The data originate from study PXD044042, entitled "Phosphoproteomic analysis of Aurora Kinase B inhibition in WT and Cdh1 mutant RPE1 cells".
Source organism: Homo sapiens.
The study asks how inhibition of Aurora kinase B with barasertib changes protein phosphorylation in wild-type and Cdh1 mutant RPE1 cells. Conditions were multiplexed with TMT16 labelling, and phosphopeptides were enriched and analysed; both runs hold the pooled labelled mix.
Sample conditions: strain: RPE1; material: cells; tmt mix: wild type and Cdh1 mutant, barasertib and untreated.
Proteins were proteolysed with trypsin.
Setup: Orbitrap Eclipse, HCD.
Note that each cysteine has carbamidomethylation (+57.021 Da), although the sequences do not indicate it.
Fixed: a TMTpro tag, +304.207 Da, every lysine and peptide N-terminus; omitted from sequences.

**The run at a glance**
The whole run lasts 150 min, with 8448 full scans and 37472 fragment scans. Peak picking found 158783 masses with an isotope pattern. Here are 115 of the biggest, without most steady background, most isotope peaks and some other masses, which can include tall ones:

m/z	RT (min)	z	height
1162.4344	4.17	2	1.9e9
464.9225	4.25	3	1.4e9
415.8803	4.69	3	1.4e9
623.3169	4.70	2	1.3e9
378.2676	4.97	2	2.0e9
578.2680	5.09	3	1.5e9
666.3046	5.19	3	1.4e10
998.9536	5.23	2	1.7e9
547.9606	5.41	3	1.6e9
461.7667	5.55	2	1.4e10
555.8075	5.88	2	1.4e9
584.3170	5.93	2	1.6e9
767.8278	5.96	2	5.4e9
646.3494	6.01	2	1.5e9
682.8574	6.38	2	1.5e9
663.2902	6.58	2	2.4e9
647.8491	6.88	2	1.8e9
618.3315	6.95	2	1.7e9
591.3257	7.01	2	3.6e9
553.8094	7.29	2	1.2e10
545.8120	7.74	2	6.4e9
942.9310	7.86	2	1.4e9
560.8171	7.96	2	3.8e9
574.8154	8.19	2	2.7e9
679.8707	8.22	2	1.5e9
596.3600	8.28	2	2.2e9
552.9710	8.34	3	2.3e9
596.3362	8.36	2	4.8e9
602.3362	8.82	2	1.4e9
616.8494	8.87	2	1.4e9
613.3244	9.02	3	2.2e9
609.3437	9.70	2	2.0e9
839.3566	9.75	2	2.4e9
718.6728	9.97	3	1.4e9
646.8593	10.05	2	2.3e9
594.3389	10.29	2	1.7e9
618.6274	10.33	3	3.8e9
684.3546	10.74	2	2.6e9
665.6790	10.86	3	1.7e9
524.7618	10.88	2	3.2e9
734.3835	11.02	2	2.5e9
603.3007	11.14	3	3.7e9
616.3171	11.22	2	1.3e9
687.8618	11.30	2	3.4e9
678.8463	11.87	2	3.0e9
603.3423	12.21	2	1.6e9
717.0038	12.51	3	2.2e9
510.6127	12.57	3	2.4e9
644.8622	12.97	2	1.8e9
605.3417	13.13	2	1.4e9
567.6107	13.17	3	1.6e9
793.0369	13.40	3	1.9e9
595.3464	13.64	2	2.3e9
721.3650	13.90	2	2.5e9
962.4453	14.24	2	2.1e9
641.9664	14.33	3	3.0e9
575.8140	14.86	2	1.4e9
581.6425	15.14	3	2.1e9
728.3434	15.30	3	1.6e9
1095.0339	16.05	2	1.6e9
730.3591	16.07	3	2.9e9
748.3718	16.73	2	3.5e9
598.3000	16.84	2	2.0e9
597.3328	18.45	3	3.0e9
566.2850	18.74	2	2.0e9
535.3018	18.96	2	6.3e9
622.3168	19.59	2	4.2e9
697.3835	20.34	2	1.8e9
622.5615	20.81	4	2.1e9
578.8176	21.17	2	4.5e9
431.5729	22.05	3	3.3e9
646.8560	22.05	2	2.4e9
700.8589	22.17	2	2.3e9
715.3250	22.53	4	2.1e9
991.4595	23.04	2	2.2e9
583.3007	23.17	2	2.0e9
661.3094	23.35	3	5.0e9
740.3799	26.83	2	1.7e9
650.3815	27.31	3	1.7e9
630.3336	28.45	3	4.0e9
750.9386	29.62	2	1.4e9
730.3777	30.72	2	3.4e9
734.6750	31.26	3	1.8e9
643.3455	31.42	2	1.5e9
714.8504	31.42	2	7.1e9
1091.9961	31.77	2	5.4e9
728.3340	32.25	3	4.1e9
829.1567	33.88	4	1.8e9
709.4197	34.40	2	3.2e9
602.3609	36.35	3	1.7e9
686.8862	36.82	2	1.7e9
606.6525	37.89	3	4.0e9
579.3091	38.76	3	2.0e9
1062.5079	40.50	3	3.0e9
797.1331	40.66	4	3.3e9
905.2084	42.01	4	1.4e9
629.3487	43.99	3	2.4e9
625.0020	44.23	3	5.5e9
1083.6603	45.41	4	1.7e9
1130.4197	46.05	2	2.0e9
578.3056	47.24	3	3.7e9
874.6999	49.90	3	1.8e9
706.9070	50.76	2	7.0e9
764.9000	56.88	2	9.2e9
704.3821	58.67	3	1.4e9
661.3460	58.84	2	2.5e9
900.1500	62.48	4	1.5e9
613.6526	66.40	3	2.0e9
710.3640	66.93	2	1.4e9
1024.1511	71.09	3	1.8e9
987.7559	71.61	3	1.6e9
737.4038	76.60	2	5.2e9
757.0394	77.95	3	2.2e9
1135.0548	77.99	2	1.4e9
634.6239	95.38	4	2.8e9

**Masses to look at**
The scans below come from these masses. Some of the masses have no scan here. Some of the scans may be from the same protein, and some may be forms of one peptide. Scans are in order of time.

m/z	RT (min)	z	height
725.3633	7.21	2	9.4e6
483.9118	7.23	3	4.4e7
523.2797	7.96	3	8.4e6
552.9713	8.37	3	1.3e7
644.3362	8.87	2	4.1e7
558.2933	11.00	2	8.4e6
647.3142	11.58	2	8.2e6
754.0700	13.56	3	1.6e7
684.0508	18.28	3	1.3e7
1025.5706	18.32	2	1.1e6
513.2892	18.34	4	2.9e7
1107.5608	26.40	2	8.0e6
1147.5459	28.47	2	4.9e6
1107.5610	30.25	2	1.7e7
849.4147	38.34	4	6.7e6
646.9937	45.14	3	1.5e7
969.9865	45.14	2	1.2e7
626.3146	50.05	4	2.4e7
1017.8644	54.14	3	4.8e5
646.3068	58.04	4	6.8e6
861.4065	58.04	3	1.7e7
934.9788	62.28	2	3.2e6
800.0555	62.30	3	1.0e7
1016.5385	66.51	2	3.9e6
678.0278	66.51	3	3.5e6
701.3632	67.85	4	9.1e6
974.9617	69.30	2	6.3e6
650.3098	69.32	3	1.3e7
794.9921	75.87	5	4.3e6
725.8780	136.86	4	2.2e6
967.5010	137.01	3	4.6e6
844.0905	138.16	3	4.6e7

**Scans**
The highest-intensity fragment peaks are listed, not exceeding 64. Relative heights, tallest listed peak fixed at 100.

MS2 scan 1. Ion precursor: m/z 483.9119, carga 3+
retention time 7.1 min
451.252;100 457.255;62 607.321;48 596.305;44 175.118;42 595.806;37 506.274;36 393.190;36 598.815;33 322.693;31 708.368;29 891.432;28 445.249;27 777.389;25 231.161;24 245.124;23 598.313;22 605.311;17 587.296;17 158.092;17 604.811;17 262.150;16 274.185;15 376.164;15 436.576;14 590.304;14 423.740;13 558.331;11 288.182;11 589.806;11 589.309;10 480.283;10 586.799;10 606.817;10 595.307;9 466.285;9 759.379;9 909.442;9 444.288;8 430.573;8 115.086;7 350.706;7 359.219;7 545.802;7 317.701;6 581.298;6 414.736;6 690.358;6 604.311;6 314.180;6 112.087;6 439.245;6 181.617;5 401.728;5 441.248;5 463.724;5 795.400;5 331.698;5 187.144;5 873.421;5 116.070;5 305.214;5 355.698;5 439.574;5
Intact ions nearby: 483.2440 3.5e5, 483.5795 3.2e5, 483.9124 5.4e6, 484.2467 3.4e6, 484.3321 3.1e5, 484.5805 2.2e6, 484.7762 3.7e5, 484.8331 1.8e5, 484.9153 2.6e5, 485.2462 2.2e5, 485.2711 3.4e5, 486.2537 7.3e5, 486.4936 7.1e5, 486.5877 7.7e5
Assignments: 175.118 [y1 +R], 262.150 [y2 +S], 393.190 [y3 +M], 506.274 [y4 +I], 607.321 [y5 +T], 708.368 [y6 +T], 231.161 [b1++ +R], 288.182 [b2++ +N], 158.092 [y1-NH3], 245.124 [y2-NH3], 376.164 [y3-NH3], 589.309 [y5-H2O], 690.358 [y6-H2O], 777.389 [y7-H3PO4], 891.432 [y8-H3PO4], 558.331 [b2-NH3], 322.693 [b3-H3PO4++], 423.740 [b5-H3PO4++], 463.724 [b5-H2O++], 480.283 [b6-H3PO4++], 545.802 [b7-H3PO4++], 451.252 [p-H3PO4+++], 112.087 [immonium R-NH3], 305.214 [cleaved tag]
Best hit: RNS[+79.9663]TTIMSR, 95%
Source protein: PABIR family member 2 (PABIR2, Q7Z309)

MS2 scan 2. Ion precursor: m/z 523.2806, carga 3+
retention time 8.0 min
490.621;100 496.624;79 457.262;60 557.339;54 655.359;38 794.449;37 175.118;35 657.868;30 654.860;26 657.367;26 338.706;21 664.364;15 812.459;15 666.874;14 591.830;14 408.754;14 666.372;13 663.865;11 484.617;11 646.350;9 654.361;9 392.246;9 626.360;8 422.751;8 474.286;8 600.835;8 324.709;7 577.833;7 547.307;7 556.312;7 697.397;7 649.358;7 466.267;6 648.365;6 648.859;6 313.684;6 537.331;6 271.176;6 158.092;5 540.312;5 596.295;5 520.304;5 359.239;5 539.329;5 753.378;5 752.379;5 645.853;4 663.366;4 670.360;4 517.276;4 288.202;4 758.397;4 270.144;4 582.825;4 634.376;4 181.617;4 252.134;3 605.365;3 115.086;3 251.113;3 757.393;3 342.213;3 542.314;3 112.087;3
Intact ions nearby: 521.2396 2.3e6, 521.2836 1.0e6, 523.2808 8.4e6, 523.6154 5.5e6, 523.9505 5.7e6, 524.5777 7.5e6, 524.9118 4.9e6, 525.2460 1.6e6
Assignments: 175.118 [y1 +R], 288.202 [y2 +I], 359.239 [y3 +A], 557.339 [y5 +PT], 392.246 [b1 +S], 520.304 [b2 +Q], 338.706 [b3++ +R], 422.751 [b5++ +PA], 158.092 [y1-NH3], 271.176 [y2-NH3], 342.213 [y3-NH3], 539.329 [y5-H2O], 540.312 [y5-NH3], 626.360 [y6-H3PO4], 313.684 [y6-H3PO4++], 697.397 [y7-H3PO4], 794.449 [y8-H3PO4], 457.262 [b6-H3PO4++], 556.312 [b8-H3PO4++], 596.295 [b8-H2O++], 591.830 [b9-H3PO4++], 490.621 [p-H3PO4+++], 517.276 [p-H2O+++], 252.134 [internal PTA-H2O], 270.144 [internal PTA], 112.087 [immonium R-NH3]
Best hit: SQRPAS[+79.9663]PTAIR, 99%
Source protein: Plakophilin-4 (PKP4, Q99569)

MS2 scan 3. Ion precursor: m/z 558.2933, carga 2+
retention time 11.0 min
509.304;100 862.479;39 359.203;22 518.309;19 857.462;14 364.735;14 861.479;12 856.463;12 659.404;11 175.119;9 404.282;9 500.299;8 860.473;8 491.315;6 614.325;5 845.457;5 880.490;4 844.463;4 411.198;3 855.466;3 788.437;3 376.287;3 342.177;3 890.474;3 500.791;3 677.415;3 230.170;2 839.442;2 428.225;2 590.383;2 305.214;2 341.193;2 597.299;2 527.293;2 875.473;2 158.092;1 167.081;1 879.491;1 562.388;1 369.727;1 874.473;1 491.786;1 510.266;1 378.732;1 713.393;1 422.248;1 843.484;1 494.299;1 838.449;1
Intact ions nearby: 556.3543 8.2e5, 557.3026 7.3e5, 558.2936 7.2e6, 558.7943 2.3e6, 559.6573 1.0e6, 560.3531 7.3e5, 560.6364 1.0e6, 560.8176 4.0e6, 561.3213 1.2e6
Assignments: 175.119 [y1 +R], 359.203 [y3 +PS], 404.282 [b1 +V], 491.315 [b2 +S], 158.092 [y1-NH3], 341.193 [y3-H2O], 342.177 [y3-NH3], 527.293 [y5-H3PO4], 614.325 [y6-H3PO4], 659.404 [b4-H3PO4], 843.484 [b6-H3PO4], 376.287 [a1], 509.304 [p-H3PO4++], 305.214 [cleaved tag]
Best hit: VSS[+79.9663]VPSR, 80%; or VSVS[+79.9663]PSR, 15%
These differ by one swap of neighbours.
Source protein: Plakophilin-4 (PKP4, Q99569), if the peptide is right

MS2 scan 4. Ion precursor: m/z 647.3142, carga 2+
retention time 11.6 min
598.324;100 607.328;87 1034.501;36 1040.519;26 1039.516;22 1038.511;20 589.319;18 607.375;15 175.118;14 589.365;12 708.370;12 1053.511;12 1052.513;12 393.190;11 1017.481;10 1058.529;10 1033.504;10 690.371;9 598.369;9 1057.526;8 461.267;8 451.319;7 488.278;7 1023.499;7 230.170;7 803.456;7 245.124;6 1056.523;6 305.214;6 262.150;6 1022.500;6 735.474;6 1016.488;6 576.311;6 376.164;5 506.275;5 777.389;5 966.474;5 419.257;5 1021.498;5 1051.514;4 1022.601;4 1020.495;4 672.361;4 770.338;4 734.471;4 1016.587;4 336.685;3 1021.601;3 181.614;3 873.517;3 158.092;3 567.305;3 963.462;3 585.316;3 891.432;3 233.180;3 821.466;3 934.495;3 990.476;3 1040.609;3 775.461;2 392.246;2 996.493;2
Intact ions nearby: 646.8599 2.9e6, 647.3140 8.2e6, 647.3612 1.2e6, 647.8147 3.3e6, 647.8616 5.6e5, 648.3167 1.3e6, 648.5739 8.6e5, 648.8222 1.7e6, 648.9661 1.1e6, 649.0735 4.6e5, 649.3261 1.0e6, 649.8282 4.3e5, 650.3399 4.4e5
Relative to scan 1, the neutral mass is about 156.10 Da lighter. Recurring here: that scan's y1, y2, y3, y4 and y6.
Assignments: 175.118 [y1 +R], 262.150 [y2 +S], 393.190 [y3 +M], 506.275 [y4 +I], 708.370 [y6 +TT], 419.257 [b1 +N], 158.092 [y1-NH3], 245.124 [y2-NH3], 376.164 [y3-NH3], 777.389 [y7-H3PO4], 488.278 [b2-H3PO4], 690.371 [b4-H3PO4], 770.338 [b4-H2O], 803.456 [b5-H3PO4], 934.495 [b6-H3PO4], 598.324 [p-H3PO4++], 305.214 [cleaved tag]
Best hit: NS[+79.9663]TTIMSR, 99%
Source protein: PABIR family member 2 (PABIR2, Q7Z309)

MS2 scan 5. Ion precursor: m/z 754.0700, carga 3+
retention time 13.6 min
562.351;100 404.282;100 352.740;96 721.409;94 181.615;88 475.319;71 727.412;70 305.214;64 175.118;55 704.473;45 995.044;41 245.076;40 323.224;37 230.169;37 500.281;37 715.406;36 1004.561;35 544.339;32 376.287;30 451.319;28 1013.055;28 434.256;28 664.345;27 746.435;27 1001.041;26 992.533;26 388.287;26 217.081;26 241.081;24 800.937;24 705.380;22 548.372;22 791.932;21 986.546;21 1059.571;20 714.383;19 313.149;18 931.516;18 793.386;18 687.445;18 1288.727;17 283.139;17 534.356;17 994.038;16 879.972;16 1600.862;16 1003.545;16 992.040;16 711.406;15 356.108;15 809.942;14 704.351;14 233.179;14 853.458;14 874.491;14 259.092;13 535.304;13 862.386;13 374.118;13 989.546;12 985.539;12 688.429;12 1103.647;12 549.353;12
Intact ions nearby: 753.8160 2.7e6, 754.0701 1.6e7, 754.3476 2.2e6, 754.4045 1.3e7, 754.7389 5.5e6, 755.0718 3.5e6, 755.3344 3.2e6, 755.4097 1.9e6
Assignments: 175.118 [y1 +R], 704.473 [y3 +PK], 352.740 [y3++], 404.282 [b1 +V], 475.319 [b2 +A], 562.351 [b3 +S], 746.435 [b5 +PS], 874.491 [b6 +Q], 931.516 [b7 +G], 1059.571 [b8 +Q], 687.445 [y3-NH3], 853.458 [y4-H2O], 1103.647 [y8-H3PO4], 1288.727 [y10-H3PO4], 1600.862 [y13-H3PO4], 800.937 [y13-H3PO4++], 879.972 [y15-H3PO4++], 544.339 [b3-H2O], 376.287 [a1], 534.356 [a3], 721.409 [p-H3PO4+++], 313.149 [internal PSQ], 305.214 [cleaved tag]
Best hit: VASPSQGQVGSSS[+79.9663]PKR, 75%; or VASPSQGQVGSS[+79.9663]SPKR, 10%; or VASPSQGQVGS[+79.9663]SSPKR, 10%
Localization is not certain.
Source protein: Plakophilin-4 (PKP4, Q99569)

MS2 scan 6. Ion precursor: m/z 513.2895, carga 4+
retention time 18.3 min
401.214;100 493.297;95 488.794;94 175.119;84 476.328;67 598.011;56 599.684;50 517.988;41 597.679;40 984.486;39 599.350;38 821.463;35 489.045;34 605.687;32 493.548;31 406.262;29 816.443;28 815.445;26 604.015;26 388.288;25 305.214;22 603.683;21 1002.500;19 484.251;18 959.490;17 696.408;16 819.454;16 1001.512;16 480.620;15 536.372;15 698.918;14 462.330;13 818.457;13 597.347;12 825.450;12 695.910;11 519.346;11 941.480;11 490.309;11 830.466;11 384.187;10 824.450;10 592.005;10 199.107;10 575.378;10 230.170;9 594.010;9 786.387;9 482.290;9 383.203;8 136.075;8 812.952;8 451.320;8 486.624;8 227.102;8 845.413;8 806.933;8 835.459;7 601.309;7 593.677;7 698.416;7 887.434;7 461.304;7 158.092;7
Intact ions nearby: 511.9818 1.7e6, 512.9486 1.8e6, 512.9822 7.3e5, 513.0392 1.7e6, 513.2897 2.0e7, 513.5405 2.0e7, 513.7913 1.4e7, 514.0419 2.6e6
Assignments: 175.119 [y1 +R], 401.214 [y3 +PE], 406.262 [b1 +T], 519.346 [b2 +L], 476.328 [b3++ +K], 575.378 [b5++ +PT], 490.309 [b7+++ +YR], 158.092 [y1-NH3], 383.203 [y3-H2O], 384.187 [y3-NH3], 484.251 [y4-H3PO4], 1001.512 [y8-H3PO4], 488.794 [p-H3PO4++++], 136.075 [immonium Y], 305.214 [cleaved tag], 489.045 [p-H3PO4++++ iso1]
Best hit: TLKPTYRT[+79.9663]PER, 98%
Source protein: BMP-2-inducible protein kinase (BMP2K, Q9NSY1) (or a close relative)

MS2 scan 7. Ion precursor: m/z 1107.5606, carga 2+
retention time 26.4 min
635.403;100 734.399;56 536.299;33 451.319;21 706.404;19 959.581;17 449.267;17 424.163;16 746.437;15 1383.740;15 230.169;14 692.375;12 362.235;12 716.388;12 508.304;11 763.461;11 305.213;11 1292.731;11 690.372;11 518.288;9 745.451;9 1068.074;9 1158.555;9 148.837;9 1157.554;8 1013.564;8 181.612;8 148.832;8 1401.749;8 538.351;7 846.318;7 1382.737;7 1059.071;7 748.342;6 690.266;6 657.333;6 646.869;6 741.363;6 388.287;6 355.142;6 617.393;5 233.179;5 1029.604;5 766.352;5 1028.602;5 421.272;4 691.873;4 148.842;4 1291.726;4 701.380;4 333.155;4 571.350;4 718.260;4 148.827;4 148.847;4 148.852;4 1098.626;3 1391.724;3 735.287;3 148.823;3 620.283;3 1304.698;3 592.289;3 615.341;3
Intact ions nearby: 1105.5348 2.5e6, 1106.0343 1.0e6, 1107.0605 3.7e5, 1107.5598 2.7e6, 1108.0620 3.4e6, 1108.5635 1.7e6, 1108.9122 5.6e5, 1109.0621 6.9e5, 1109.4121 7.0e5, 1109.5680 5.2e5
Assignments: 451.319 [y1 +K], 538.351 [y2 +S], 635.403 [y3 +P], 763.461 [y4 +Q], 959.581 [y6 +PV], 362.235 [b1 +G], 449.267 [b2 +S], 536.299 [b3 +S], 734.399 [b5 +PT], 617.393 [y3-H2O], 745.451 [y4-H2O], 746.437 [y4-NH3], 1028.602 [y7-H3PO4], 1382.737 [y10-H3PO4], 691.873 [y10-H3PO4++], 518.288 [b3-H2O], 615.341 [b4-H2O], 716.388 [b5-H2O], 1157.554 [b9-H3PO4], 421.272 [a2], 508.304 [a3], 706.404 [a5], 355.142 [internal PPC], 718.260 [internal PPCS[+79.9663]PV], 305.213 [cleaved tag], 1029.604 [y7-H3PO4 iso1], 1158.555 [b9-H3PO4 iso1]
Best hit: GSSPTPPCS[+79.9663]PVQPSK, 99%
Source protein: Double-stranded RNA-binding protein Staufen homolog 2 (STAU2, Q9NUL3)

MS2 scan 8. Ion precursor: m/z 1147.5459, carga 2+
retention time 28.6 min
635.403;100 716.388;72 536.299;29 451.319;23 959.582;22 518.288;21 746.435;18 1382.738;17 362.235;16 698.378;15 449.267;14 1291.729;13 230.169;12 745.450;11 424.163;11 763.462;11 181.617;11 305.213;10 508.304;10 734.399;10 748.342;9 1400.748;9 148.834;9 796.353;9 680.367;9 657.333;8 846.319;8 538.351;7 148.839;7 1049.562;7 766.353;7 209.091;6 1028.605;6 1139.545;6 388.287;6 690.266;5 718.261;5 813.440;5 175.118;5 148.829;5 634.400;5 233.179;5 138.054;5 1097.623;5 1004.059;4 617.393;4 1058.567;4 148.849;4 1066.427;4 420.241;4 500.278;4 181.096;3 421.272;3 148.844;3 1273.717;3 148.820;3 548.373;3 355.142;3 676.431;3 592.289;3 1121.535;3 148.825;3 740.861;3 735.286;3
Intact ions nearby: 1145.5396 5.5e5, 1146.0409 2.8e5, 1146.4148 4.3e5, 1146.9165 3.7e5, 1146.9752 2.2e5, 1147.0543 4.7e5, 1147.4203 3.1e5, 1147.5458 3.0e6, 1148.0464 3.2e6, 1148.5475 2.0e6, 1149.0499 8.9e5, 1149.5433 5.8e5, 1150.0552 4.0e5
Against scan 7, the neutral mass is about 79.97 Da heavier. The peaks in common include scan 7's b1, b2, b3, y1, y2, y3, y4 and y6.
Assignments: 451.319 [y1 +K], 538.351 [y2 +S], 635.403 [y3 +P], 763.462 [y4 +Q], 959.582 [y6 +PV], 740.861 [y10++], 362.235 [b1 +G], 449.267 [b2 +S], 536.299 [b3 +S], 617.393 [y3-H2O], 745.450 [y4-H2O], 746.435 [y4-NH3], 1028.605 [y7-H3PO4], 1382.738 [y10-H3PO4], 518.288 [b3-H2O], 716.388 [b5-H3PO4], 796.353 [b5-H2O], 813.440 [b6-H3PO4], 421.272 [a2], 508.304 [a3], 355.142 [internal PPC], 718.261 [internal PPCS[+79.9663]PV], 305.213 [cleaved tag]
Best hit: GSSPT[+79.9663]PPCS[+79.9663]PVQPSK, 90%; or GSS[+79.9663]PTPPCS[+79.9663]PVQPSK, 10%
Localization is not certain.
Source protein: Double-stranded RNA-binding protein Staufen homolog 2 (STAU2, Q9NUL3)

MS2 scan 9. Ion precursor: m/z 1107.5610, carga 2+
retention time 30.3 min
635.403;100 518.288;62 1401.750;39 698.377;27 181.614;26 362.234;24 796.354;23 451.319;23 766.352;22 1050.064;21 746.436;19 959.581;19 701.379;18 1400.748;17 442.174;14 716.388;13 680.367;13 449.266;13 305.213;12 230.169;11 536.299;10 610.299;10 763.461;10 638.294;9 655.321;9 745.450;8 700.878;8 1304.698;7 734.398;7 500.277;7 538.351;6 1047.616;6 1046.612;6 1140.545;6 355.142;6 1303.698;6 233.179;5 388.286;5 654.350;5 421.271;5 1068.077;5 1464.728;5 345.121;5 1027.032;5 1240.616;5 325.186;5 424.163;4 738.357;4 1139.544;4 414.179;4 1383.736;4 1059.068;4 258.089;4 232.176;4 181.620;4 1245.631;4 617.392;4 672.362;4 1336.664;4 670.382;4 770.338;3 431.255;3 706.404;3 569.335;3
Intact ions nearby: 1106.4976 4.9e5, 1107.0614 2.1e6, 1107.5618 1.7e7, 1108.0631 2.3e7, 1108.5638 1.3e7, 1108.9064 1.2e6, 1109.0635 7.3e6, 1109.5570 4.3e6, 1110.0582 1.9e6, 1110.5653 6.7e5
The same precursor as scan 7, but 4 min later. A modification may sit on another residue here, which would move the fragments between the two sites. Recurring here: that scan's b1, b2, y1, y2, y3, y4 and y6.
Assignments: 451.319 [y1 +K], 538.351 [y2 +S], 635.403 [y3 +P], 763.461 [y4 +Q], 959.581 [y6 +PV], 1046.612 [y7 +S], 1303.698 [y9 +PC], 1400.748 [y10 +P], 700.878 [y10++], 362.234 [b1 +G], 449.266 [b2 +S], 617.392 [y3-H2O], 745.450 [y4-H2O], 746.436 [y4-NH3], 431.255 [b2-H2O], 518.288 [b3-H3PO4], 716.388 [b5-H3PO4], 796.354 [b5-H2O], 421.271 [a2], 258.089 [internal PC], 325.186 [internal PVQ], 345.121 [internal PCS], 355.142 [internal PPC], 442.174 [internal PPCS], 638.294 [internal PPCSPV], 305.213 [cleaved tag], 1047.616 [y7 iso1], 1304.698 [y9 iso1]
Best hit: GSS[+79.9663]PTPPCSPVQPSK, 50%; or GSSPT[+79.9663]PPCSPVQPSK, 45%
Localization is not certain.
Source protein: Double-stranded RNA-binding protein Staufen homolog 2 (STAU2, Q9NUL3)

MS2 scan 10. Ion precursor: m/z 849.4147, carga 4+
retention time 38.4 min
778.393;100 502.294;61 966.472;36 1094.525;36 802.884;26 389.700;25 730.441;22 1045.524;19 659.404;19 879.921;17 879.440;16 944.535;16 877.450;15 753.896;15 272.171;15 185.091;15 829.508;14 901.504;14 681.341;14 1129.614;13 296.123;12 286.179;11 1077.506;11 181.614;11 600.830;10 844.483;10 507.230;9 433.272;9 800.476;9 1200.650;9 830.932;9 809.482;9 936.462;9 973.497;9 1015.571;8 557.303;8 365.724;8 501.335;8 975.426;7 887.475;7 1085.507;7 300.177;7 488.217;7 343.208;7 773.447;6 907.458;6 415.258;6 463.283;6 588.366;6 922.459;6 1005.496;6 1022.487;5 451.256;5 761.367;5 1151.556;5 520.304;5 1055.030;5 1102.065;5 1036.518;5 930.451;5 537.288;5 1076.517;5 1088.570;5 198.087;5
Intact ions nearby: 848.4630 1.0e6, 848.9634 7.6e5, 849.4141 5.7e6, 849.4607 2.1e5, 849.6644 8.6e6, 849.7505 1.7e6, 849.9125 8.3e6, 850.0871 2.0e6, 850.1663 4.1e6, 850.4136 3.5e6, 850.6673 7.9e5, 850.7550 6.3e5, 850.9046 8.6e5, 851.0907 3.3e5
Assignments: 272.171 [y2 +PR], 343.208 [y3 +A], 537.288 [y5 +GH], 681.341 [y7 +GS], 778.393 [y8 +P], 389.700 [y8++], 879.440 [y9 +T], 966.472 [y10 +S], 1094.525 [y11 +Q], 433.272 [b1 +Q], 907.458 [b5], 802.884 [b11++], 879.921 [b13++ +PG], 936.462 [b14++ +L], 1022.487 [b16++ +GD], 761.367 [y8-NH3], 1076.517 [y11-H2O], 1077.506 [y11-NH3], 502.294 [b2-H3PO4], 809.482 [b5-H3PO4], 753.896 [b11-H3PO4++], 830.932 [b13-H3PO4++], 887.475 [b14-H3PO4++], 973.497 [b16-H3PO4++], 1045.524 [b18-H3PO4++], 1085.507 [b18-H2O++], 1102.065 [b19-H3PO4++], 507.230 [internal PGSGHA]
Best hit: QS[+79.9663]PPLPGREEEPGLGDSGIQSTPGSGHAPR, 99%
Source protein: Palmitoyltransferase ZDHHC5 (ZDHHC5, Q9C0B5)

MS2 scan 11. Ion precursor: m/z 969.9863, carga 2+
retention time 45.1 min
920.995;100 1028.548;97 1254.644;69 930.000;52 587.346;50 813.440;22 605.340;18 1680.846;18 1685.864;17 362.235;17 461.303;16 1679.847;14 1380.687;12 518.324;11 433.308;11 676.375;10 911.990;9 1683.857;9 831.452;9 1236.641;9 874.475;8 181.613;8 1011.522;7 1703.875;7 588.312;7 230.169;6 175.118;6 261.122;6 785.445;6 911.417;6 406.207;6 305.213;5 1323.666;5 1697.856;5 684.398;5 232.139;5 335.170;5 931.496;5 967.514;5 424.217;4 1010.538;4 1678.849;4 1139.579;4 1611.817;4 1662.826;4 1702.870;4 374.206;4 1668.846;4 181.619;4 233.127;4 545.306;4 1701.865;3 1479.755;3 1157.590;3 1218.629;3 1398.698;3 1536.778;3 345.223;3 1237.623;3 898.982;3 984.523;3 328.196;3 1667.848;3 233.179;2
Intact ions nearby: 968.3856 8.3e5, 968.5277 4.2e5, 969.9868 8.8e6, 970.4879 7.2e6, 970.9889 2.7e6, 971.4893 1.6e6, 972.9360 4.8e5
Assignments: 175.118 [y1 +R], 232.139 [y2 +G], 345.223 [y3 +L], 605.340 [y5 +PY], 676.375 [y6 +A], 874.475 [y8 +PT], 931.496 [y9 +G], 1028.548 [y10 +P], 1157.590 [y11 +E], 1254.644 [y12 +P], 362.235 [b1 +G], 461.303 [b2 +V], 518.324 [b3 +G], 911.417 [b6 +S[+79.9663]PE], 328.196 [y3-NH3], 588.312 [y5-NH3], 1010.538 [y10-H2O], 1011.522 [y10-NH3], 1139.579 [y11-H2O], 1237.623 [y12-NH3], 1323.666 [y13-H3PO4], 1380.687 [y14-H3PO4], 1479.755 [y15-H3PO4], 587.346 [b4-H3PO4], 684.398 [b5-H3PO4], 813.440 [b6-H3PO4], 967.514 [b8-H3PO4], 1236.641 [b11-H3PO4], 433.308 [a2], 920.995 [p-H3PO4++], 233.127 [internal PY-CO], 261.122 [internal PY], 374.206 [internal PYL], 424.217 [internal PGPTA], 305.213 [cleaved tag]
Best hit: GVGS[+79.9663]PEPGPTAPYLGR, 99%
Source protein: Palmitoyltransferase ZDHHC5 (ZDHHC5, Q9C0B5)

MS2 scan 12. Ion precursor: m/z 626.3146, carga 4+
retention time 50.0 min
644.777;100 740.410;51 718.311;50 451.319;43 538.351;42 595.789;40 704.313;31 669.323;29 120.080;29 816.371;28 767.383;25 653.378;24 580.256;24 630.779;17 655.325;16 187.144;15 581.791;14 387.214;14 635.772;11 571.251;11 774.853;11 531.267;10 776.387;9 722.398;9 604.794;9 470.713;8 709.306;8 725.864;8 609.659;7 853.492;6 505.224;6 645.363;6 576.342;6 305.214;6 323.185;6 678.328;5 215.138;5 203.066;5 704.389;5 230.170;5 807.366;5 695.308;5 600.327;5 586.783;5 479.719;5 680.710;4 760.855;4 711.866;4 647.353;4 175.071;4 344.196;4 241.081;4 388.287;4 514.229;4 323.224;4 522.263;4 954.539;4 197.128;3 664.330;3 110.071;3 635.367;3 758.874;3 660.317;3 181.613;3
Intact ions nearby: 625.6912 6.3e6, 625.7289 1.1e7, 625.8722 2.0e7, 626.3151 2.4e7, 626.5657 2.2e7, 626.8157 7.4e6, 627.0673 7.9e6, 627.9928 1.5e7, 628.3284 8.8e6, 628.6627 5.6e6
Assignments: 451.319 [y1 +K], 538.351 [y2 +S], 653.378 [y3 +D], 740.410 [y4 +S], 853.492 [y5 +I], 954.539 [y6 +T], 576.342 [b2 +RD], 479.719 [b5++ +S[+79.9663]QS], 580.256 [b7++ +SN], 644.777 [b8++ +E], 718.311 [b9++ +F], 774.853 [b10++ +L], 635.367 [y3-H2O], 722.398 [y4-H2O], 645.363 [b3-H3PO4], 323.185 [b3-H3PO4++], 387.214 [b4-H3PO4++], 470.713 [b5-H2O++], 514.229 [b6-H2O++], 531.267 [b7-H3PO4++], 571.251 [b7-H2O++], 595.789 [b8-H3PO4++], 635.772 [b8-H2O++], 669.323 [b9-H3PO4++], 709.306 [b9-H2O++], 725.864 [b10-H3PO4++], 776.387 [b11-H3PO4++], 816.371 [b11-H2O++], 175.071 [internal SS], 187.144 [internal LT-CO], 197.128 [internal LT-H2O], 203.066 [internal SD], 215.138 [internal LT], 120.080 [immonium F], 305.214 [cleaved tag]
Best hit: RDS[+79.9663]QSSNEFLTISDSK, 98%
Source protein: BMP-2-inducible protein kinase (BMP2K, Q9NSY1)

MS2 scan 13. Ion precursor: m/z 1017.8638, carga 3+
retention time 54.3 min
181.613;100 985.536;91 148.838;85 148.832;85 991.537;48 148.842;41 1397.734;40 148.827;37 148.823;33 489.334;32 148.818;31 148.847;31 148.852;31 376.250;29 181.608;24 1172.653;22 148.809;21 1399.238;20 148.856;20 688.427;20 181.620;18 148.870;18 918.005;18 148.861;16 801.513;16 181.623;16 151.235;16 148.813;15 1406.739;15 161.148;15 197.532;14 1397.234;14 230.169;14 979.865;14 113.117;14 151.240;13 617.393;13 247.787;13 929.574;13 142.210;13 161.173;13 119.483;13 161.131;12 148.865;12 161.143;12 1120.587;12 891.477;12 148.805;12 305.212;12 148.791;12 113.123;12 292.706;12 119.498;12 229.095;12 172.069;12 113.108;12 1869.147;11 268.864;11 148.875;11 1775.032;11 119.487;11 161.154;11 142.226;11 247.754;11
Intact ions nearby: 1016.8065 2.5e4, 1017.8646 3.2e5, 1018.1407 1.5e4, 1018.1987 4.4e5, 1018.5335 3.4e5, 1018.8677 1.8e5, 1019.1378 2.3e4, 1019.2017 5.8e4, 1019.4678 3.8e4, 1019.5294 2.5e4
Assignments: 1120.587 [y8], 376.250 [b1 +A], 489.334 [b2 +L], 617.393 [b3 +Q], 688.427 [b4 +A], 801.513 [b5 +L], 929.574 [b6 +Q], 1172.653 [b8 +NE], 891.477 [y14-H3PO4++], 305.212 [cleaved tag]
Best hit: ALQALQNEPIPERS[+79.9663]PQNGESGK, 75%; or ALQALQNEPIPERSPQNGES[+79.9663]GK, 10%
Localization is not certain.
Source protein: Double-stranded RNA-binding protein Staufen homolog 2 (STAU2, Q9NUL3)

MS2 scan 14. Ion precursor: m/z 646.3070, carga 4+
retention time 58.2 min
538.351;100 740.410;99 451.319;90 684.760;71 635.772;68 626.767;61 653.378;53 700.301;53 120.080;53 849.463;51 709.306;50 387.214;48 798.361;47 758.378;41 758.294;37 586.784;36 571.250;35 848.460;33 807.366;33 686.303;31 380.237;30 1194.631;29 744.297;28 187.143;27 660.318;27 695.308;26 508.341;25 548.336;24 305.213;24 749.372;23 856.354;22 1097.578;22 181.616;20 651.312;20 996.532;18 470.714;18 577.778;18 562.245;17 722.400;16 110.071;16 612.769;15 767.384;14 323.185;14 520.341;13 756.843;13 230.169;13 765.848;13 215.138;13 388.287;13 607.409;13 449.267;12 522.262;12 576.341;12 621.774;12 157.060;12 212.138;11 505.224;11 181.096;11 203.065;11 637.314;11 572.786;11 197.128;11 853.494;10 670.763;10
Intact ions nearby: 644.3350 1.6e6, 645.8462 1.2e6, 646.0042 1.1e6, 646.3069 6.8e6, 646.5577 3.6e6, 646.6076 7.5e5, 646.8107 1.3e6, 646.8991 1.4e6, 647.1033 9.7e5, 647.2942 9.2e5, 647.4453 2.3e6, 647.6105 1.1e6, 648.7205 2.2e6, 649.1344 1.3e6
Compared with scan 12, this peptide measures about 79.97 Da heavier. The peaks in common include that scan's b2, y1, y2, y3, y4 and y5. Moved by the same mass, divided by the ion's charge: that scan's b8++ to 684.760, b9++ to 758.294.
Assignments: 451.319 [y1 +K], 538.351 [y2 +S], 653.378 [y3 +D], 740.410 [y4 +S], 853.494 [y5 +I], 576.341 [b2 +RD], 684.760 [b8++], 758.294 [b9++ +F], 520.341 [y2-H2O], 722.400 [y4-H2O], 323.185 [b3-H3PO4++], 387.214 [b4-H3PO4++], 470.714 [b5-H3PO4++], 571.250 [b7-H3PO4++], 635.772 [b8-H3PO4++], 709.306 [b9-H3PO4++], 765.848 [b10-H3PO4++], 856.354 [b11-H2O++], 187.143 [internal LT-CO], 197.128 [internal LT-H2O], 203.065 [internal SD], 215.138 [internal LT], 120.080 [immonium F], 305.213 [cleaved tag]
Best hit: RDS[+79.9663]QS[+79.9663]SNEFLTISDSK, 90%; or RDS[+79.9663]QSS[+79.9663]NEFLTISDSK, 10%
Localization is not certain.
Source protein: BMP-2-inducible protein kinase (BMP2K, Q9NSY1)

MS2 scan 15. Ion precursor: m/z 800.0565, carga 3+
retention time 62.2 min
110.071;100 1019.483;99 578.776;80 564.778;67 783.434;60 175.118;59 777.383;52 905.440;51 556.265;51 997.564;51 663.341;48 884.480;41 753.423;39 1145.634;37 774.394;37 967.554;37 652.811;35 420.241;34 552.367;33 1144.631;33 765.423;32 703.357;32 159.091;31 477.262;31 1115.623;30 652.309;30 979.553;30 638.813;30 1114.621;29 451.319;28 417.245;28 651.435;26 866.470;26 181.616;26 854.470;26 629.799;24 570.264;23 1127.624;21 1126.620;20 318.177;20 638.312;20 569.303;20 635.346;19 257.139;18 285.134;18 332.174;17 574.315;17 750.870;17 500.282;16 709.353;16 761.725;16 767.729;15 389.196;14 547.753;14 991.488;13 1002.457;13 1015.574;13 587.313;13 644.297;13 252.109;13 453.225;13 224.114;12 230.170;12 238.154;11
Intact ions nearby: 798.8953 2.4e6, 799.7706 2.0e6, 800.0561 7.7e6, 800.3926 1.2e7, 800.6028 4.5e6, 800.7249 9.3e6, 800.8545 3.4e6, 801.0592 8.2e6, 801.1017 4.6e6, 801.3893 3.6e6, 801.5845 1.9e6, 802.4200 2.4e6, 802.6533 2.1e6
Assignments: 175.118 [y1 +R], 417.245 [y3 +LE], 420.241 [b1 +D], 477.262 [b2 +G], 663.341 [b3 +W], 777.383 [b4 +N], 905.440 [b5 +Q], 1019.483 [b6 +N], 578.776 [b7++ +H], 652.309 [b8++ +F], 500.282 [y4-H3PO4], 587.313 [y5-H3PO4], 783.434 [y7-H3PO4], 884.480 [y8-H3PO4], 997.564 [y9-H3PO4], 1144.631 [y10-H3PO4], 1002.457 [b6-NH3], 570.264 [b7-NH3++], 635.346 [a3], 991.488 [a6], 224.114 [internal NH-CO], 252.109 [internal NH], 257.139 [internal HF-CO], 285.134 [internal HF], 110.071 [immonium H], 159.091 [immonium W], 652.811 [b8++ iso1], 1145.634 [y10-H3PO4 iso1]
Best hit: DGWNQNHFITPVST[+79.9663]LER, 90%; or DGWNQNHFITPVS[+79.9663]TLER, 10%
Localization is not certain.
Source protein: Plakophilin-4 (PKP4, Q99569)

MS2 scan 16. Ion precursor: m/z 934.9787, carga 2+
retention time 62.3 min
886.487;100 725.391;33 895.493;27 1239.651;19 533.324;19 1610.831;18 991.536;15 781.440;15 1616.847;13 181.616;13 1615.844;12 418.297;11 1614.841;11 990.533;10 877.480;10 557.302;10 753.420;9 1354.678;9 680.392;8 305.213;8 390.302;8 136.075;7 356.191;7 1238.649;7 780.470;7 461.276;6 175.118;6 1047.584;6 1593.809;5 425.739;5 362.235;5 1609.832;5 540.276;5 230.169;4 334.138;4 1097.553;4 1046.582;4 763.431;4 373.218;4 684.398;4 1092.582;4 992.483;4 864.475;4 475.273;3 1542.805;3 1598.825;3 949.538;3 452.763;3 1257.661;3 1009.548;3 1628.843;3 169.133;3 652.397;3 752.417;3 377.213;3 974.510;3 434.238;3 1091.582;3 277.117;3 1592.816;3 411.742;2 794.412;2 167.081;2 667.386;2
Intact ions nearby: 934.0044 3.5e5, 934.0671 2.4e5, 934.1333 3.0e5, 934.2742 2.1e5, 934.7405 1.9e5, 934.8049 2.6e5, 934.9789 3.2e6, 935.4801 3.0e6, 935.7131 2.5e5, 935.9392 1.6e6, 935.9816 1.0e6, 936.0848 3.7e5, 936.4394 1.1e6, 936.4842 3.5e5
Assignments: 175.118 [y1 +R], 373.218 [y3 +PT], 557.302 [y5 +PS], 725.391 [y7 +PA], 418.297 [b1 +I], 533.324 [b2 +D], 680.392 [b3 +F], 781.440 [b4 +T], 356.191 [y3-NH3], 540.276 [y5-NH3], 794.412 [y8-H3PO4], 990.533 [y10-H3PO4], 1091.582 [y11-H3PO4], 1238.649 [y12-H3PO4], 763.431 [b4-H2O], 1046.582 [b7-H3PO4], 390.302 [a1], 652.397 [a3], 305.213 [cleaved tag]
Best hit: IDFTPVS[+79.9663]PAPSPTR, 99%
Source protein: PABIR family member 2 (PABIR2, Q7Z309)

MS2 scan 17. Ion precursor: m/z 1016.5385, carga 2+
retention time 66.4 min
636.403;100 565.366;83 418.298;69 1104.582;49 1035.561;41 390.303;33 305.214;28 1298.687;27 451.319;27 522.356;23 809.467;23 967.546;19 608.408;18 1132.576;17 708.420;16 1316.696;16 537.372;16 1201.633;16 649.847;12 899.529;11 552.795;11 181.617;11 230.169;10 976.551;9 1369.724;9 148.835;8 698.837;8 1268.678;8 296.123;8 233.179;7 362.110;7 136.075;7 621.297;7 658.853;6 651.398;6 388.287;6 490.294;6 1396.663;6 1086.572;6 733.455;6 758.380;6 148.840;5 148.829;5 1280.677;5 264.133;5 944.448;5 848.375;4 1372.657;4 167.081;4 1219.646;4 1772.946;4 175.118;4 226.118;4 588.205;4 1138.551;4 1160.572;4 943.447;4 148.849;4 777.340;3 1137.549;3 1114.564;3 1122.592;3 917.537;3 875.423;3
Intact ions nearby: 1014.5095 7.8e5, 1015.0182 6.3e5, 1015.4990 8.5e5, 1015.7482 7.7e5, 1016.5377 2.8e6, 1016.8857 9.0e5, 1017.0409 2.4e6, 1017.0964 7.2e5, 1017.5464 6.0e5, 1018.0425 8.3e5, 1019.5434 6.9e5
Assignments: 451.319 [y1 +K], 522.356 [y2 +A], 651.398 [y3 +E], 708.420 [y4 +G], 809.467 [y5 +T], 1035.561 [y7 +PE], 1396.663 [y10 +PPS[+79.9663]], 698.837 [y10++], 418.298 [b1 +L], 565.366 [b2 +F], 636.403 [b3 +A], 733.455 [b4 +P], 1104.582 [y8-H3PO4], 552.795 [y8-H3PO4++], 1201.633 [y9-H3PO4], 1298.687 [y10-H3PO4], 649.847 [y10-H3PO4++], 1369.724 [y11-H3PO4], 899.529 [b6-H3PO4], 390.303 [a1], 537.372 [a2], 608.408 [a3], 967.546 [p-H3PO4++], 362.110 [internal PPS[+79.9663]], 588.205 [internal PPS[+79.9663]PE], 305.214 [cleaved tag]
Best hit: LFAPPS[+79.9663]PETGEAK, 99%
Source protein: PR domain zinc finger protein 8 (PRDM8, Q9NQV8)

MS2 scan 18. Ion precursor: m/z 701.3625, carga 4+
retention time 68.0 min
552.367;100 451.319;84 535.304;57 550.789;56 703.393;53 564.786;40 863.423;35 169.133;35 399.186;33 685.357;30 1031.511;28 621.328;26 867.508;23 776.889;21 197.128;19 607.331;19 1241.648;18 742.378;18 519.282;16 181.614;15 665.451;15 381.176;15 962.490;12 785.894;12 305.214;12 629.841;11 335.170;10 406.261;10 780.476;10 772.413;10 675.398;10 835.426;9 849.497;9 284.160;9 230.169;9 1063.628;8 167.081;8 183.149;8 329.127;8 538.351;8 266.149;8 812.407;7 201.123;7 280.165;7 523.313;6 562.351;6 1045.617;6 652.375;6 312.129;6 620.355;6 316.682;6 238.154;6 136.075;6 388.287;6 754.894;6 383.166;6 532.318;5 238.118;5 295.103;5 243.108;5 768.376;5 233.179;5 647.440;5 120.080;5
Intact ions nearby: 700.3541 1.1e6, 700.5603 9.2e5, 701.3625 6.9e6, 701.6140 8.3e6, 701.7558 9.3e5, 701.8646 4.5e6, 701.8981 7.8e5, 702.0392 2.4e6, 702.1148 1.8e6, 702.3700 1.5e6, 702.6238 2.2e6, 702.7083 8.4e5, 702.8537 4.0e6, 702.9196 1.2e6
Assignments: 451.319 [y1 +K], 552.367 [y2 +T], 665.451 [y3 +L], 780.476 [y4 +D], 867.508 [y5 +S], 1063.628 [y7 +PV], 532.318 [y7++], 406.261 [b1 +T], 535.304 [b2 +E], 703.393 [b4 +PA], 863.423 [b5 +C], 962.490 [b6 +V], 647.440 [y3-H2O], 849.497 [y5-H2O], 1045.617 [y7-H2O], 523.313 [y7-H2O++], 1031.511 [b7-H3PO4], 1241.648 [b9-H3PO4], 675.398 [a4], 835.426 [a5], 169.133 [internal PV-CO], 197.128 [internal PV], 243.108 [internal QN], 266.149 [internal PVS-H2O], 284.160 [internal PVS], 329.127 [internal PAC], 399.186 [internal PVSD], 305.214 [cleaved tag]
Best hit: TEPACVS[+79.9663]PIQNSAPVSDLTK, 99%
Source protein: Zinc finger protein basonuclin-2 (BNC2, Q6ZN30)

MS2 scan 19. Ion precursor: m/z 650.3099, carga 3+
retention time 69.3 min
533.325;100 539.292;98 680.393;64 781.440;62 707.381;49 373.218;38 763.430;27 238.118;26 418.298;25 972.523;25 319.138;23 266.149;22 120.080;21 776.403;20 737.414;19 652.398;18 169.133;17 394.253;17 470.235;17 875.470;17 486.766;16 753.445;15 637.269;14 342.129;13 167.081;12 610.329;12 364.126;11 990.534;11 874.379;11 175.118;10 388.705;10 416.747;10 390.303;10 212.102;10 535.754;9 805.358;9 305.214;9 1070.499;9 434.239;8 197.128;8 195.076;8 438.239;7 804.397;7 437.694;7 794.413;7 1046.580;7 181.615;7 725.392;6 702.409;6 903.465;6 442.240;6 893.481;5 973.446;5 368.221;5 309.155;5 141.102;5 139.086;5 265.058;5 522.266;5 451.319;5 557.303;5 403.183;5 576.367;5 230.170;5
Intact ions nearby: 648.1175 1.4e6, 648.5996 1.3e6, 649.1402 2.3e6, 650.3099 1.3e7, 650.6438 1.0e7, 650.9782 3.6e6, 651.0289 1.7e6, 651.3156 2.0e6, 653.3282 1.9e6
Compared with scan 16, the neutral mass is about 79.97 Da heavier. Recurring here: that scan's b1, b2, b3, b4, y1 and y3. Moved by the same mass: scan 16's y5 to 637.269, y7 to 805.358.
Assignments: 175.118 [y1 +R], 373.218 [y3 +PT], 637.269 [y5 +PS[+79.9663]], 319.138 [y5++], 805.358 [y7 +PA], 403.183 [y7++], 418.298 [b1 +I], 533.325 [b2 +D], 680.393 [b3 +F], 781.440 [b4 +T], 442.240 [y4-H3PO4], 539.292 [y5-H3PO4], 610.329 [y6-H3PO4], 707.381 [y7-H3PO4], 874.379 [y8-H3PO4], 437.694 [y8-H3PO4++], 973.446 [y9-H3PO4], 1070.499 [y10-H3PO4], 535.754 [y10-H3PO4++], 763.430 [b4-H2O], 1046.580 [b7-H3PO4], 390.303 [a1], 652.398 [a3], 753.445 [a4], 169.133 [internal PV-CO], 197.128 [internal PV], 265.058 [internal S[+79.9663]P], 266.149 [internal PAP], 364.126 [internal PVS[+79.9663]], 120.080 [immonium F], 305.214 [cleaved tag]
Best hit: IDFTPVS[+79.9663]PAPS[+79.9663]PTR, 98%
Source protein: PABIR family member 2 (PABIR2, Q7Z309)

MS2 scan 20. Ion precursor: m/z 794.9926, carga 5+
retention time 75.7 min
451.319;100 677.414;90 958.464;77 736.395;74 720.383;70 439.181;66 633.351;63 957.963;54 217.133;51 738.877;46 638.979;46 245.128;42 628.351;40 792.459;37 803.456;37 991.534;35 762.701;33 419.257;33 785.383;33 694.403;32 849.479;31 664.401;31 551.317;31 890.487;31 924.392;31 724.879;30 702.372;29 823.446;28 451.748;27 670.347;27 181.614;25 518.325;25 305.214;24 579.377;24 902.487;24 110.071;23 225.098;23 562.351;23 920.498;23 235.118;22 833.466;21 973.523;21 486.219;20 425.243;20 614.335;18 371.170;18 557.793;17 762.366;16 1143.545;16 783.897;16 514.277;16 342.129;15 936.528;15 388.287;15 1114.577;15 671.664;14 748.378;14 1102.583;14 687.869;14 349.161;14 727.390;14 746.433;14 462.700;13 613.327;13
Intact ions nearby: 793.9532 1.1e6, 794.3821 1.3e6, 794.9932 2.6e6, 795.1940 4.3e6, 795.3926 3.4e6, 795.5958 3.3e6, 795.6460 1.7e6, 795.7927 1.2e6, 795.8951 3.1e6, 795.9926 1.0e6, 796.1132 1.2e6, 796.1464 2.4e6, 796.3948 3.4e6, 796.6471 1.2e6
Assignments: 451.319 [y1 +K], 677.414 [y3 +PE], 785.383 [y11++], 419.257 [b1 +N], 518.325 [b2 +V], 633.351 [b3 +D], 720.383 [b4 +S], 833.466 [b5 +L], 920.498 [b6 +S], 991.534 [b7 +A], 613.327 [b9++ +PH], 670.347 [b10++ +N], 738.877 [b11++ +H], 957.963 [b15++], 638.979 [b15+++], 562.351 [y2-H2O], 746.433 [y4-H3PO4], 803.456 [y5-H3PO4], 890.487 [y6-H3PO4], 486.219 [y6-NH3++], 514.277 [y7-H3PO4++], 1114.577 [y8-H3PO4], 557.793 [y8-H3PO4++], 614.335 [y9-H3PO4++], 687.869 [y10-H3PO4++], 736.395 [y11-H3PO4++], 702.372 [b4-H2O], 902.487 [b6-H2O], 973.523 [b7-H2O], 1143.545 [b19-NH3++], 217.133 [internal PF-CO], 225.098 [internal SH], 235.118 [internal PH], 245.128 [internal PF], 342.129 [internal PED], 349.161 [internal PHN], 439.181 [internal PPED], 110.071 [immonium H], 305.214 [cleaved tag], 958.464 [b15++ iso1]
Best hit: NVDSLSAPHNHPPEDPFGSVPFISHSGS[+79.9663]PEK, 99%
Source protein: BMP-2-inducible protein kinase (BMP2K, Q9NSY1)

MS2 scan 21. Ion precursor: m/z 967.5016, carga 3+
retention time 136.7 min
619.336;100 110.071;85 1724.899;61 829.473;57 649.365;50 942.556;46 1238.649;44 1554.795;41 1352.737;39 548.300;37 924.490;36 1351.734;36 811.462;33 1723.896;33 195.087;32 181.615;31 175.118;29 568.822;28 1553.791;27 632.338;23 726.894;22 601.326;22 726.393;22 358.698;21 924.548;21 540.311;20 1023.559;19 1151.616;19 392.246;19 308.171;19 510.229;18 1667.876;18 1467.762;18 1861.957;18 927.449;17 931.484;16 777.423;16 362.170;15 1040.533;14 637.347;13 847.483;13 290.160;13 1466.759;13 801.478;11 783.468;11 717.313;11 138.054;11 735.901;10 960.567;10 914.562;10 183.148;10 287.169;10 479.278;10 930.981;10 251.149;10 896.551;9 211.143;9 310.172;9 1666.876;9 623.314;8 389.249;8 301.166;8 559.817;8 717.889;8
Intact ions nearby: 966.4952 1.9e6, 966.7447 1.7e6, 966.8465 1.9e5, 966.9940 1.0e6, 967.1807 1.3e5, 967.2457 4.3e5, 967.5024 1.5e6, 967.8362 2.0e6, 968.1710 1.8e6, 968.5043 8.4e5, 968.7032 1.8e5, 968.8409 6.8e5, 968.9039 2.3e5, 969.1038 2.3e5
Assignments: 175.118 [y1 +R], 389.249 [y3 +TL], 649.365 [y5 +PY], 777.423 [y6 +Q], 924.490 [y7 +F], 1023.559 [y8 +V], 1151.616 [y9 +Q], 1238.649 [y10 +S], 1351.734 [y11 +L], 1466.759 [y12 +D], 1553.791 [y13 +S], 1666.876 [y14 +L], 1723.896 [y15 +G], 930.981 [y16++ +H], 392.246 [b1 +S], 479.278 [b2 +S], 717.313 [b4 +S[+79.9663]A], 927.449 [b6 +PL], 1040.533 [b7 +I], 632.338 [y5-NH3], 548.300 [b3-H3PO4], 619.336 [b4-H3PO4], 829.473 [b6-H3PO4], 942.556 [b7-H3PO4], 540.311 [b8-H3PO4++], 568.822 [b9-H3PO4++], 726.393 [b12-H3PO4++], 183.148 [internal PL-CO], 195.087 [internal HG], 211.143 [internal PL], 251.149 [internal IH], 308.171 [internal IHG], 362.170 [internal PYT], 110.071 [immonium H], 726.894 [b12-H3PO4++ iso1], 931.484 [y16++ iso1], 1352.737 [y11 iso1], 1467.762 [y12 iso1], 1554.795 [y13 iso1], 1724.899 [y15 iso1]
Best hit: SSS[+79.9663]APLIHGLSDLSQVFQPYTLR, 95%
Source protein: PABIR family member 2 (PABIR2, Q7Z309)

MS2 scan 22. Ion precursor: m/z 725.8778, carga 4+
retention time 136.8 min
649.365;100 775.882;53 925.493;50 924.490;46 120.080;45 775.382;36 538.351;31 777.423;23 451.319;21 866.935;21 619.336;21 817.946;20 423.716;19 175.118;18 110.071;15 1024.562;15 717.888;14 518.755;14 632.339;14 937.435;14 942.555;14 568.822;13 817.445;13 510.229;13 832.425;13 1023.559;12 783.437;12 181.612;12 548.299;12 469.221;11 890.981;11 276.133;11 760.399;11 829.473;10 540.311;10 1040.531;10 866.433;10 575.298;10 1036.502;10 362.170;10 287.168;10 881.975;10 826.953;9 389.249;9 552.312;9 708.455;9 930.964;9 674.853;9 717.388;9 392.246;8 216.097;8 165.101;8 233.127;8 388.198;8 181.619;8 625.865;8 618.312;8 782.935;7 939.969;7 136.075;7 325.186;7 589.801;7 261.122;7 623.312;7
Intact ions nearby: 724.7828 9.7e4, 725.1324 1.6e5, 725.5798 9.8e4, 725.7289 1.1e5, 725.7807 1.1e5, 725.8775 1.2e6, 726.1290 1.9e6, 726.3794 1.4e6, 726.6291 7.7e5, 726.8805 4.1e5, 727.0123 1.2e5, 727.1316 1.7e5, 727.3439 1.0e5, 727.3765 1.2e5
Same neutral mass as scan 21, at another charge and at about the same time. Recurring here: that scan's b1, b7, y1, y3, y5, y6, y7 and y8.
Assignments: 175.118 [y1 +R], 389.249 [y3 +TL], 552.312 [y4 +Y], 649.365 [y5 +P], 325.186 [y5++], 777.423 [y6 +Q], 924.490 [y7 +F], 1023.559 [y8 +V], 392.246 [b1 +S], 1040.531 [b7], 775.382 [b12++], 632.339 [y5-NH3], 760.399 [y6-NH3], 548.299 [b3-H3PO4], 619.336 [b4-H3PO4], 829.473 [b6-H3PO4], 942.555 [b7-H3PO4], 540.311 [b8-H3PO4++], 568.822 [b9-H3PO4++], 782.935 [b13-H3PO4++], 866.433 [b14-H2O++], 216.097 [internal SQ], 233.127 [internal PY-CO], 261.122 [internal PY], 276.133 [internal FQ], 362.170 [internal PYT], 110.071 [immonium H], 120.080 [immonium F], 136.075 [immonium Y], 775.882 [b12++ iso1], 783.437 [b13-H3PO4++ iso1], 925.493 [y7 iso1], 1024.562 [y8 iso1]
Best hit: SSS[+79.9663]APLIHGLSDLSQVFQPYTLR, 60%; or SS[+79.9663]SAPLIHGLSDLSQVFQPYTLR, 35%
Localization is not certain.
Source protein: PABIR family member 2 (PABIR2, Q7Z309)

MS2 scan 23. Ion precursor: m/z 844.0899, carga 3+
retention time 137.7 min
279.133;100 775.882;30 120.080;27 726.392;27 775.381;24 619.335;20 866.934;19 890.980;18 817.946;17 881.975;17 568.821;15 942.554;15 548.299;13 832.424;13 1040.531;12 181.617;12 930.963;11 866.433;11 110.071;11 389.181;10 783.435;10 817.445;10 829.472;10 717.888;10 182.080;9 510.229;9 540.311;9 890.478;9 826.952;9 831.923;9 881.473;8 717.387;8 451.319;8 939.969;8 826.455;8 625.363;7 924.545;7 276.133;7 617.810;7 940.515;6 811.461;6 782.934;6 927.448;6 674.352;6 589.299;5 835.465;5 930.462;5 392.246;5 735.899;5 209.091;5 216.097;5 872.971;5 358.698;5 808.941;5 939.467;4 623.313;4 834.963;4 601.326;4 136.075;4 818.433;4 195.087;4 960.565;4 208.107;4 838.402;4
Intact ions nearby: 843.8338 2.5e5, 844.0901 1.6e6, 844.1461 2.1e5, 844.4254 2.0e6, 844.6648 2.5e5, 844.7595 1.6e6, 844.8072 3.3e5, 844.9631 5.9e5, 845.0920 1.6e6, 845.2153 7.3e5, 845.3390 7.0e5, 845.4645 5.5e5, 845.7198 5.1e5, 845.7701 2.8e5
Compared with scan 21, the neutral mass is about 370.24 Da lighter. Recurring here: that scan's b1, b6 and b7. Shifted by that mass: scan 21's y5 to 279.133 (y2 here).
Assignments: 182.080 [y1 +Y], 279.133 [y2 +P], 392.246 [b1 +S], 927.448 [b6], 1040.531 [b7 +I], 589.299 [b8++ +H], 617.810 [b9++ +G], 674.352 [b10++ +L], 775.381 [b12++ +SD], 831.923 [b13++ +L], 939.467 [b15++ +SQ], 389.181 [y3-H2O], 548.299 [b3-H3PO4], 619.335 [b4-H3PO4], 829.472 [b6-H3PO4], 942.554 [b7-H3PO4], 540.311 [b8-H3PO4++], 568.821 [b9-H3PO4++], 625.363 [b10-H3PO4++], 726.392 [b12-H3PO4++], 782.934 [b13-H3PO4++], 826.455 [b14-H3PO4++], 866.433 [b14-H2O++], 890.478 [b15-H3PO4++], 930.462 [b15-H2O++], 930.963 [b15-NH3++], 195.087 [internal HG], 216.097 [internal SQ], 276.133 [internal FQ], 110.071 [immonium H], 120.080 [immonium F], 136.075 [immonium Y], 775.882 [b12++ iso1], 783.435 [b13-H3PO4++ iso1], 826.952 [b14-H3PO4++ iso1], 832.424 [b13++ iso1], 866.934 [b14-H2O++ iso1], 890.980 [b15-H3PO4++ iso1], 939.969 [b15++ iso1]
Best hit: SSS[+79.9663]APLIHGLSDLSQVFQPY, 70%; or SS[+79.9663]SAPLIHGLSDLSQVFQPY, 30%
Localization is not certain.
Source protein: PABIR family member 2 (PABIR2, Q7Z309)

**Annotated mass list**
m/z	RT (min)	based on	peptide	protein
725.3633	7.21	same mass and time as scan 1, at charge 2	RNS[+79.9663]TTIMSR	PABIR2
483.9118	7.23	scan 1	RNS[+79.9663]TTIMSR	PABIR2
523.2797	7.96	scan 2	SQRPAS[+79.9663]PTAIR	PKP4
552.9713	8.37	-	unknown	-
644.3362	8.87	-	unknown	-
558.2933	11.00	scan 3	VSS[+79.9663]VPSR (uncertain)	PKP4, if the peptide is right
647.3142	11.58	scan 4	NS[+79.9663]TTIMSR	PABIR2
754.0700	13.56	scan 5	VASPSQGQVGSSS[+79.9663]PKR (site uncertain)	PKP4
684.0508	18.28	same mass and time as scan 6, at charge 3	TLKPTYRT[+79.9663]PER	BMP2K (or a close relative)
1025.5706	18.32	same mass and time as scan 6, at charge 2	TLKPTYRT[+79.9663]PER	BMP2K (or a close relative)
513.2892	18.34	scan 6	TLKPTYRT[+79.9663]PER	BMP2K (or a close relative)
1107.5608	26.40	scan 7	GSSPTPPCS[+79.9663]PVQPSK	STAU2
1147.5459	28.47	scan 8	GSSPT[+79.9663]PPCS[+79.9663]PVQPSK (site uncertain)	STAU2
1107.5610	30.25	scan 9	GSS[+79.9663]PTPPCSPVQPSK (site uncertain)	STAU2
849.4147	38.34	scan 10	QS[+79.9663]PPLPGREEEPGLGDSGIQSTPGSGHAPR	ZDHHC5
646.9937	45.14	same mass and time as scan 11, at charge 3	GVGS[+79.9663]PEPGPTAPYLGR	ZDHHC5
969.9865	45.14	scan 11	GVGS[+79.9663]PEPGPTAPYLGR	ZDHHC5
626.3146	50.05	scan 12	RDS[+79.9663]QSSNEFLTISDSK	BMP2K
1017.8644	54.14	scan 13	ALQALQNEPIPERS[+79.9663]PQNGESGK (site uncertain)	STAU2
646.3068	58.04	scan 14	RDS[+79.9663]QS[+79.9663]SNEFLTISDSK (site uncertain)	BMP2K
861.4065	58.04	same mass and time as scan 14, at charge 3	RDS[+79.9663]QS[+79.9663]SNEFLTISDSK (site uncertain)	BMP2K
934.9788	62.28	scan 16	IDFTPVS[+79.9663]PAPSPTR	PABIR2
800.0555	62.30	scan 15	DGWNQNHFITPVST[+79.9663]LER (site uncertain)	PKP4
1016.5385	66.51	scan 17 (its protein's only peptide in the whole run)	LFAPPS[+79.9663]PETGEAK	PRDM8 (rests on one peptide)
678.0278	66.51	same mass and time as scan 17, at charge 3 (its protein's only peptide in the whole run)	LFAPPS[+79.9663]PETGEAK	PRDM8 (rests on one peptide)
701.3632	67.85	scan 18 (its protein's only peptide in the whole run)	TEPACVS[+79.9663]PIQNSAPVSDLTK	BNC2 (rests on one peptide)
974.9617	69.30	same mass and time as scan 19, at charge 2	IDFTPVS[+79.9663]PAPS[+79.9663]PTR	PABIR2
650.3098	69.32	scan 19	IDFTPVS[+79.9663]PAPS[+79.9663]PTR	PABIR2
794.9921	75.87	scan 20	NVDSLSAPHNHPPEDPFGSVPFISHSGS[+79.9663]PEK	BMP2K
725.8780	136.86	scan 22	SSS[+79.9663]APLIHGLSDLSQVFQPYTLR (site uncertain)	PABIR2
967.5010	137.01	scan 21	SSS[+79.9663]APLIHGLSDLSQVFQPYTLR	PABIR2
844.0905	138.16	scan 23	SSS[+79.9663]APLIHGLSDLSQVFQPY (site uncertain)	PABIR2

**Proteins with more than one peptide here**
- Scans 1, 4, 16, 19, 21, 22 and 23: 5 peptides of PABIR family member 2 (PABIR2, Q7Z309). These scans cover residues 23-45, 48-56 and 109-122 of its 247 residues.
- Scans 2, 5 and 15: 3 peptides of Plakophilin-4 (PKP4, Q99569). These scans cover residues 276-286, 325-340 and 1004-1020 of its 1192 residues. Scan 3 may belong here too.
- Scans 6, 12, 14 and 20: 3 peptides of BMP-2-inducible protein kinase (BMP2K, Q9NSY1). These scans cover residues 662-692, 1007-1017 and 1027-1042 of its 1161 residues. 1 of the peptides could also come from a close relative.
- Scans 7, 8, 9 and 13: 2 peptides of Double-stranded RNA-binding protein Staufen homolog 2 (STAU2, Q9NUL3). These scans cover residues 175-196 and 484-498 of its 570 residues.
- Scans 10 and 11: 2 peptides of Palmitoyltransferase ZDHHC5 (ZDHHC5, Q9C0B5). These scans cover residues 553-582 and 618-633 of its 715 residues.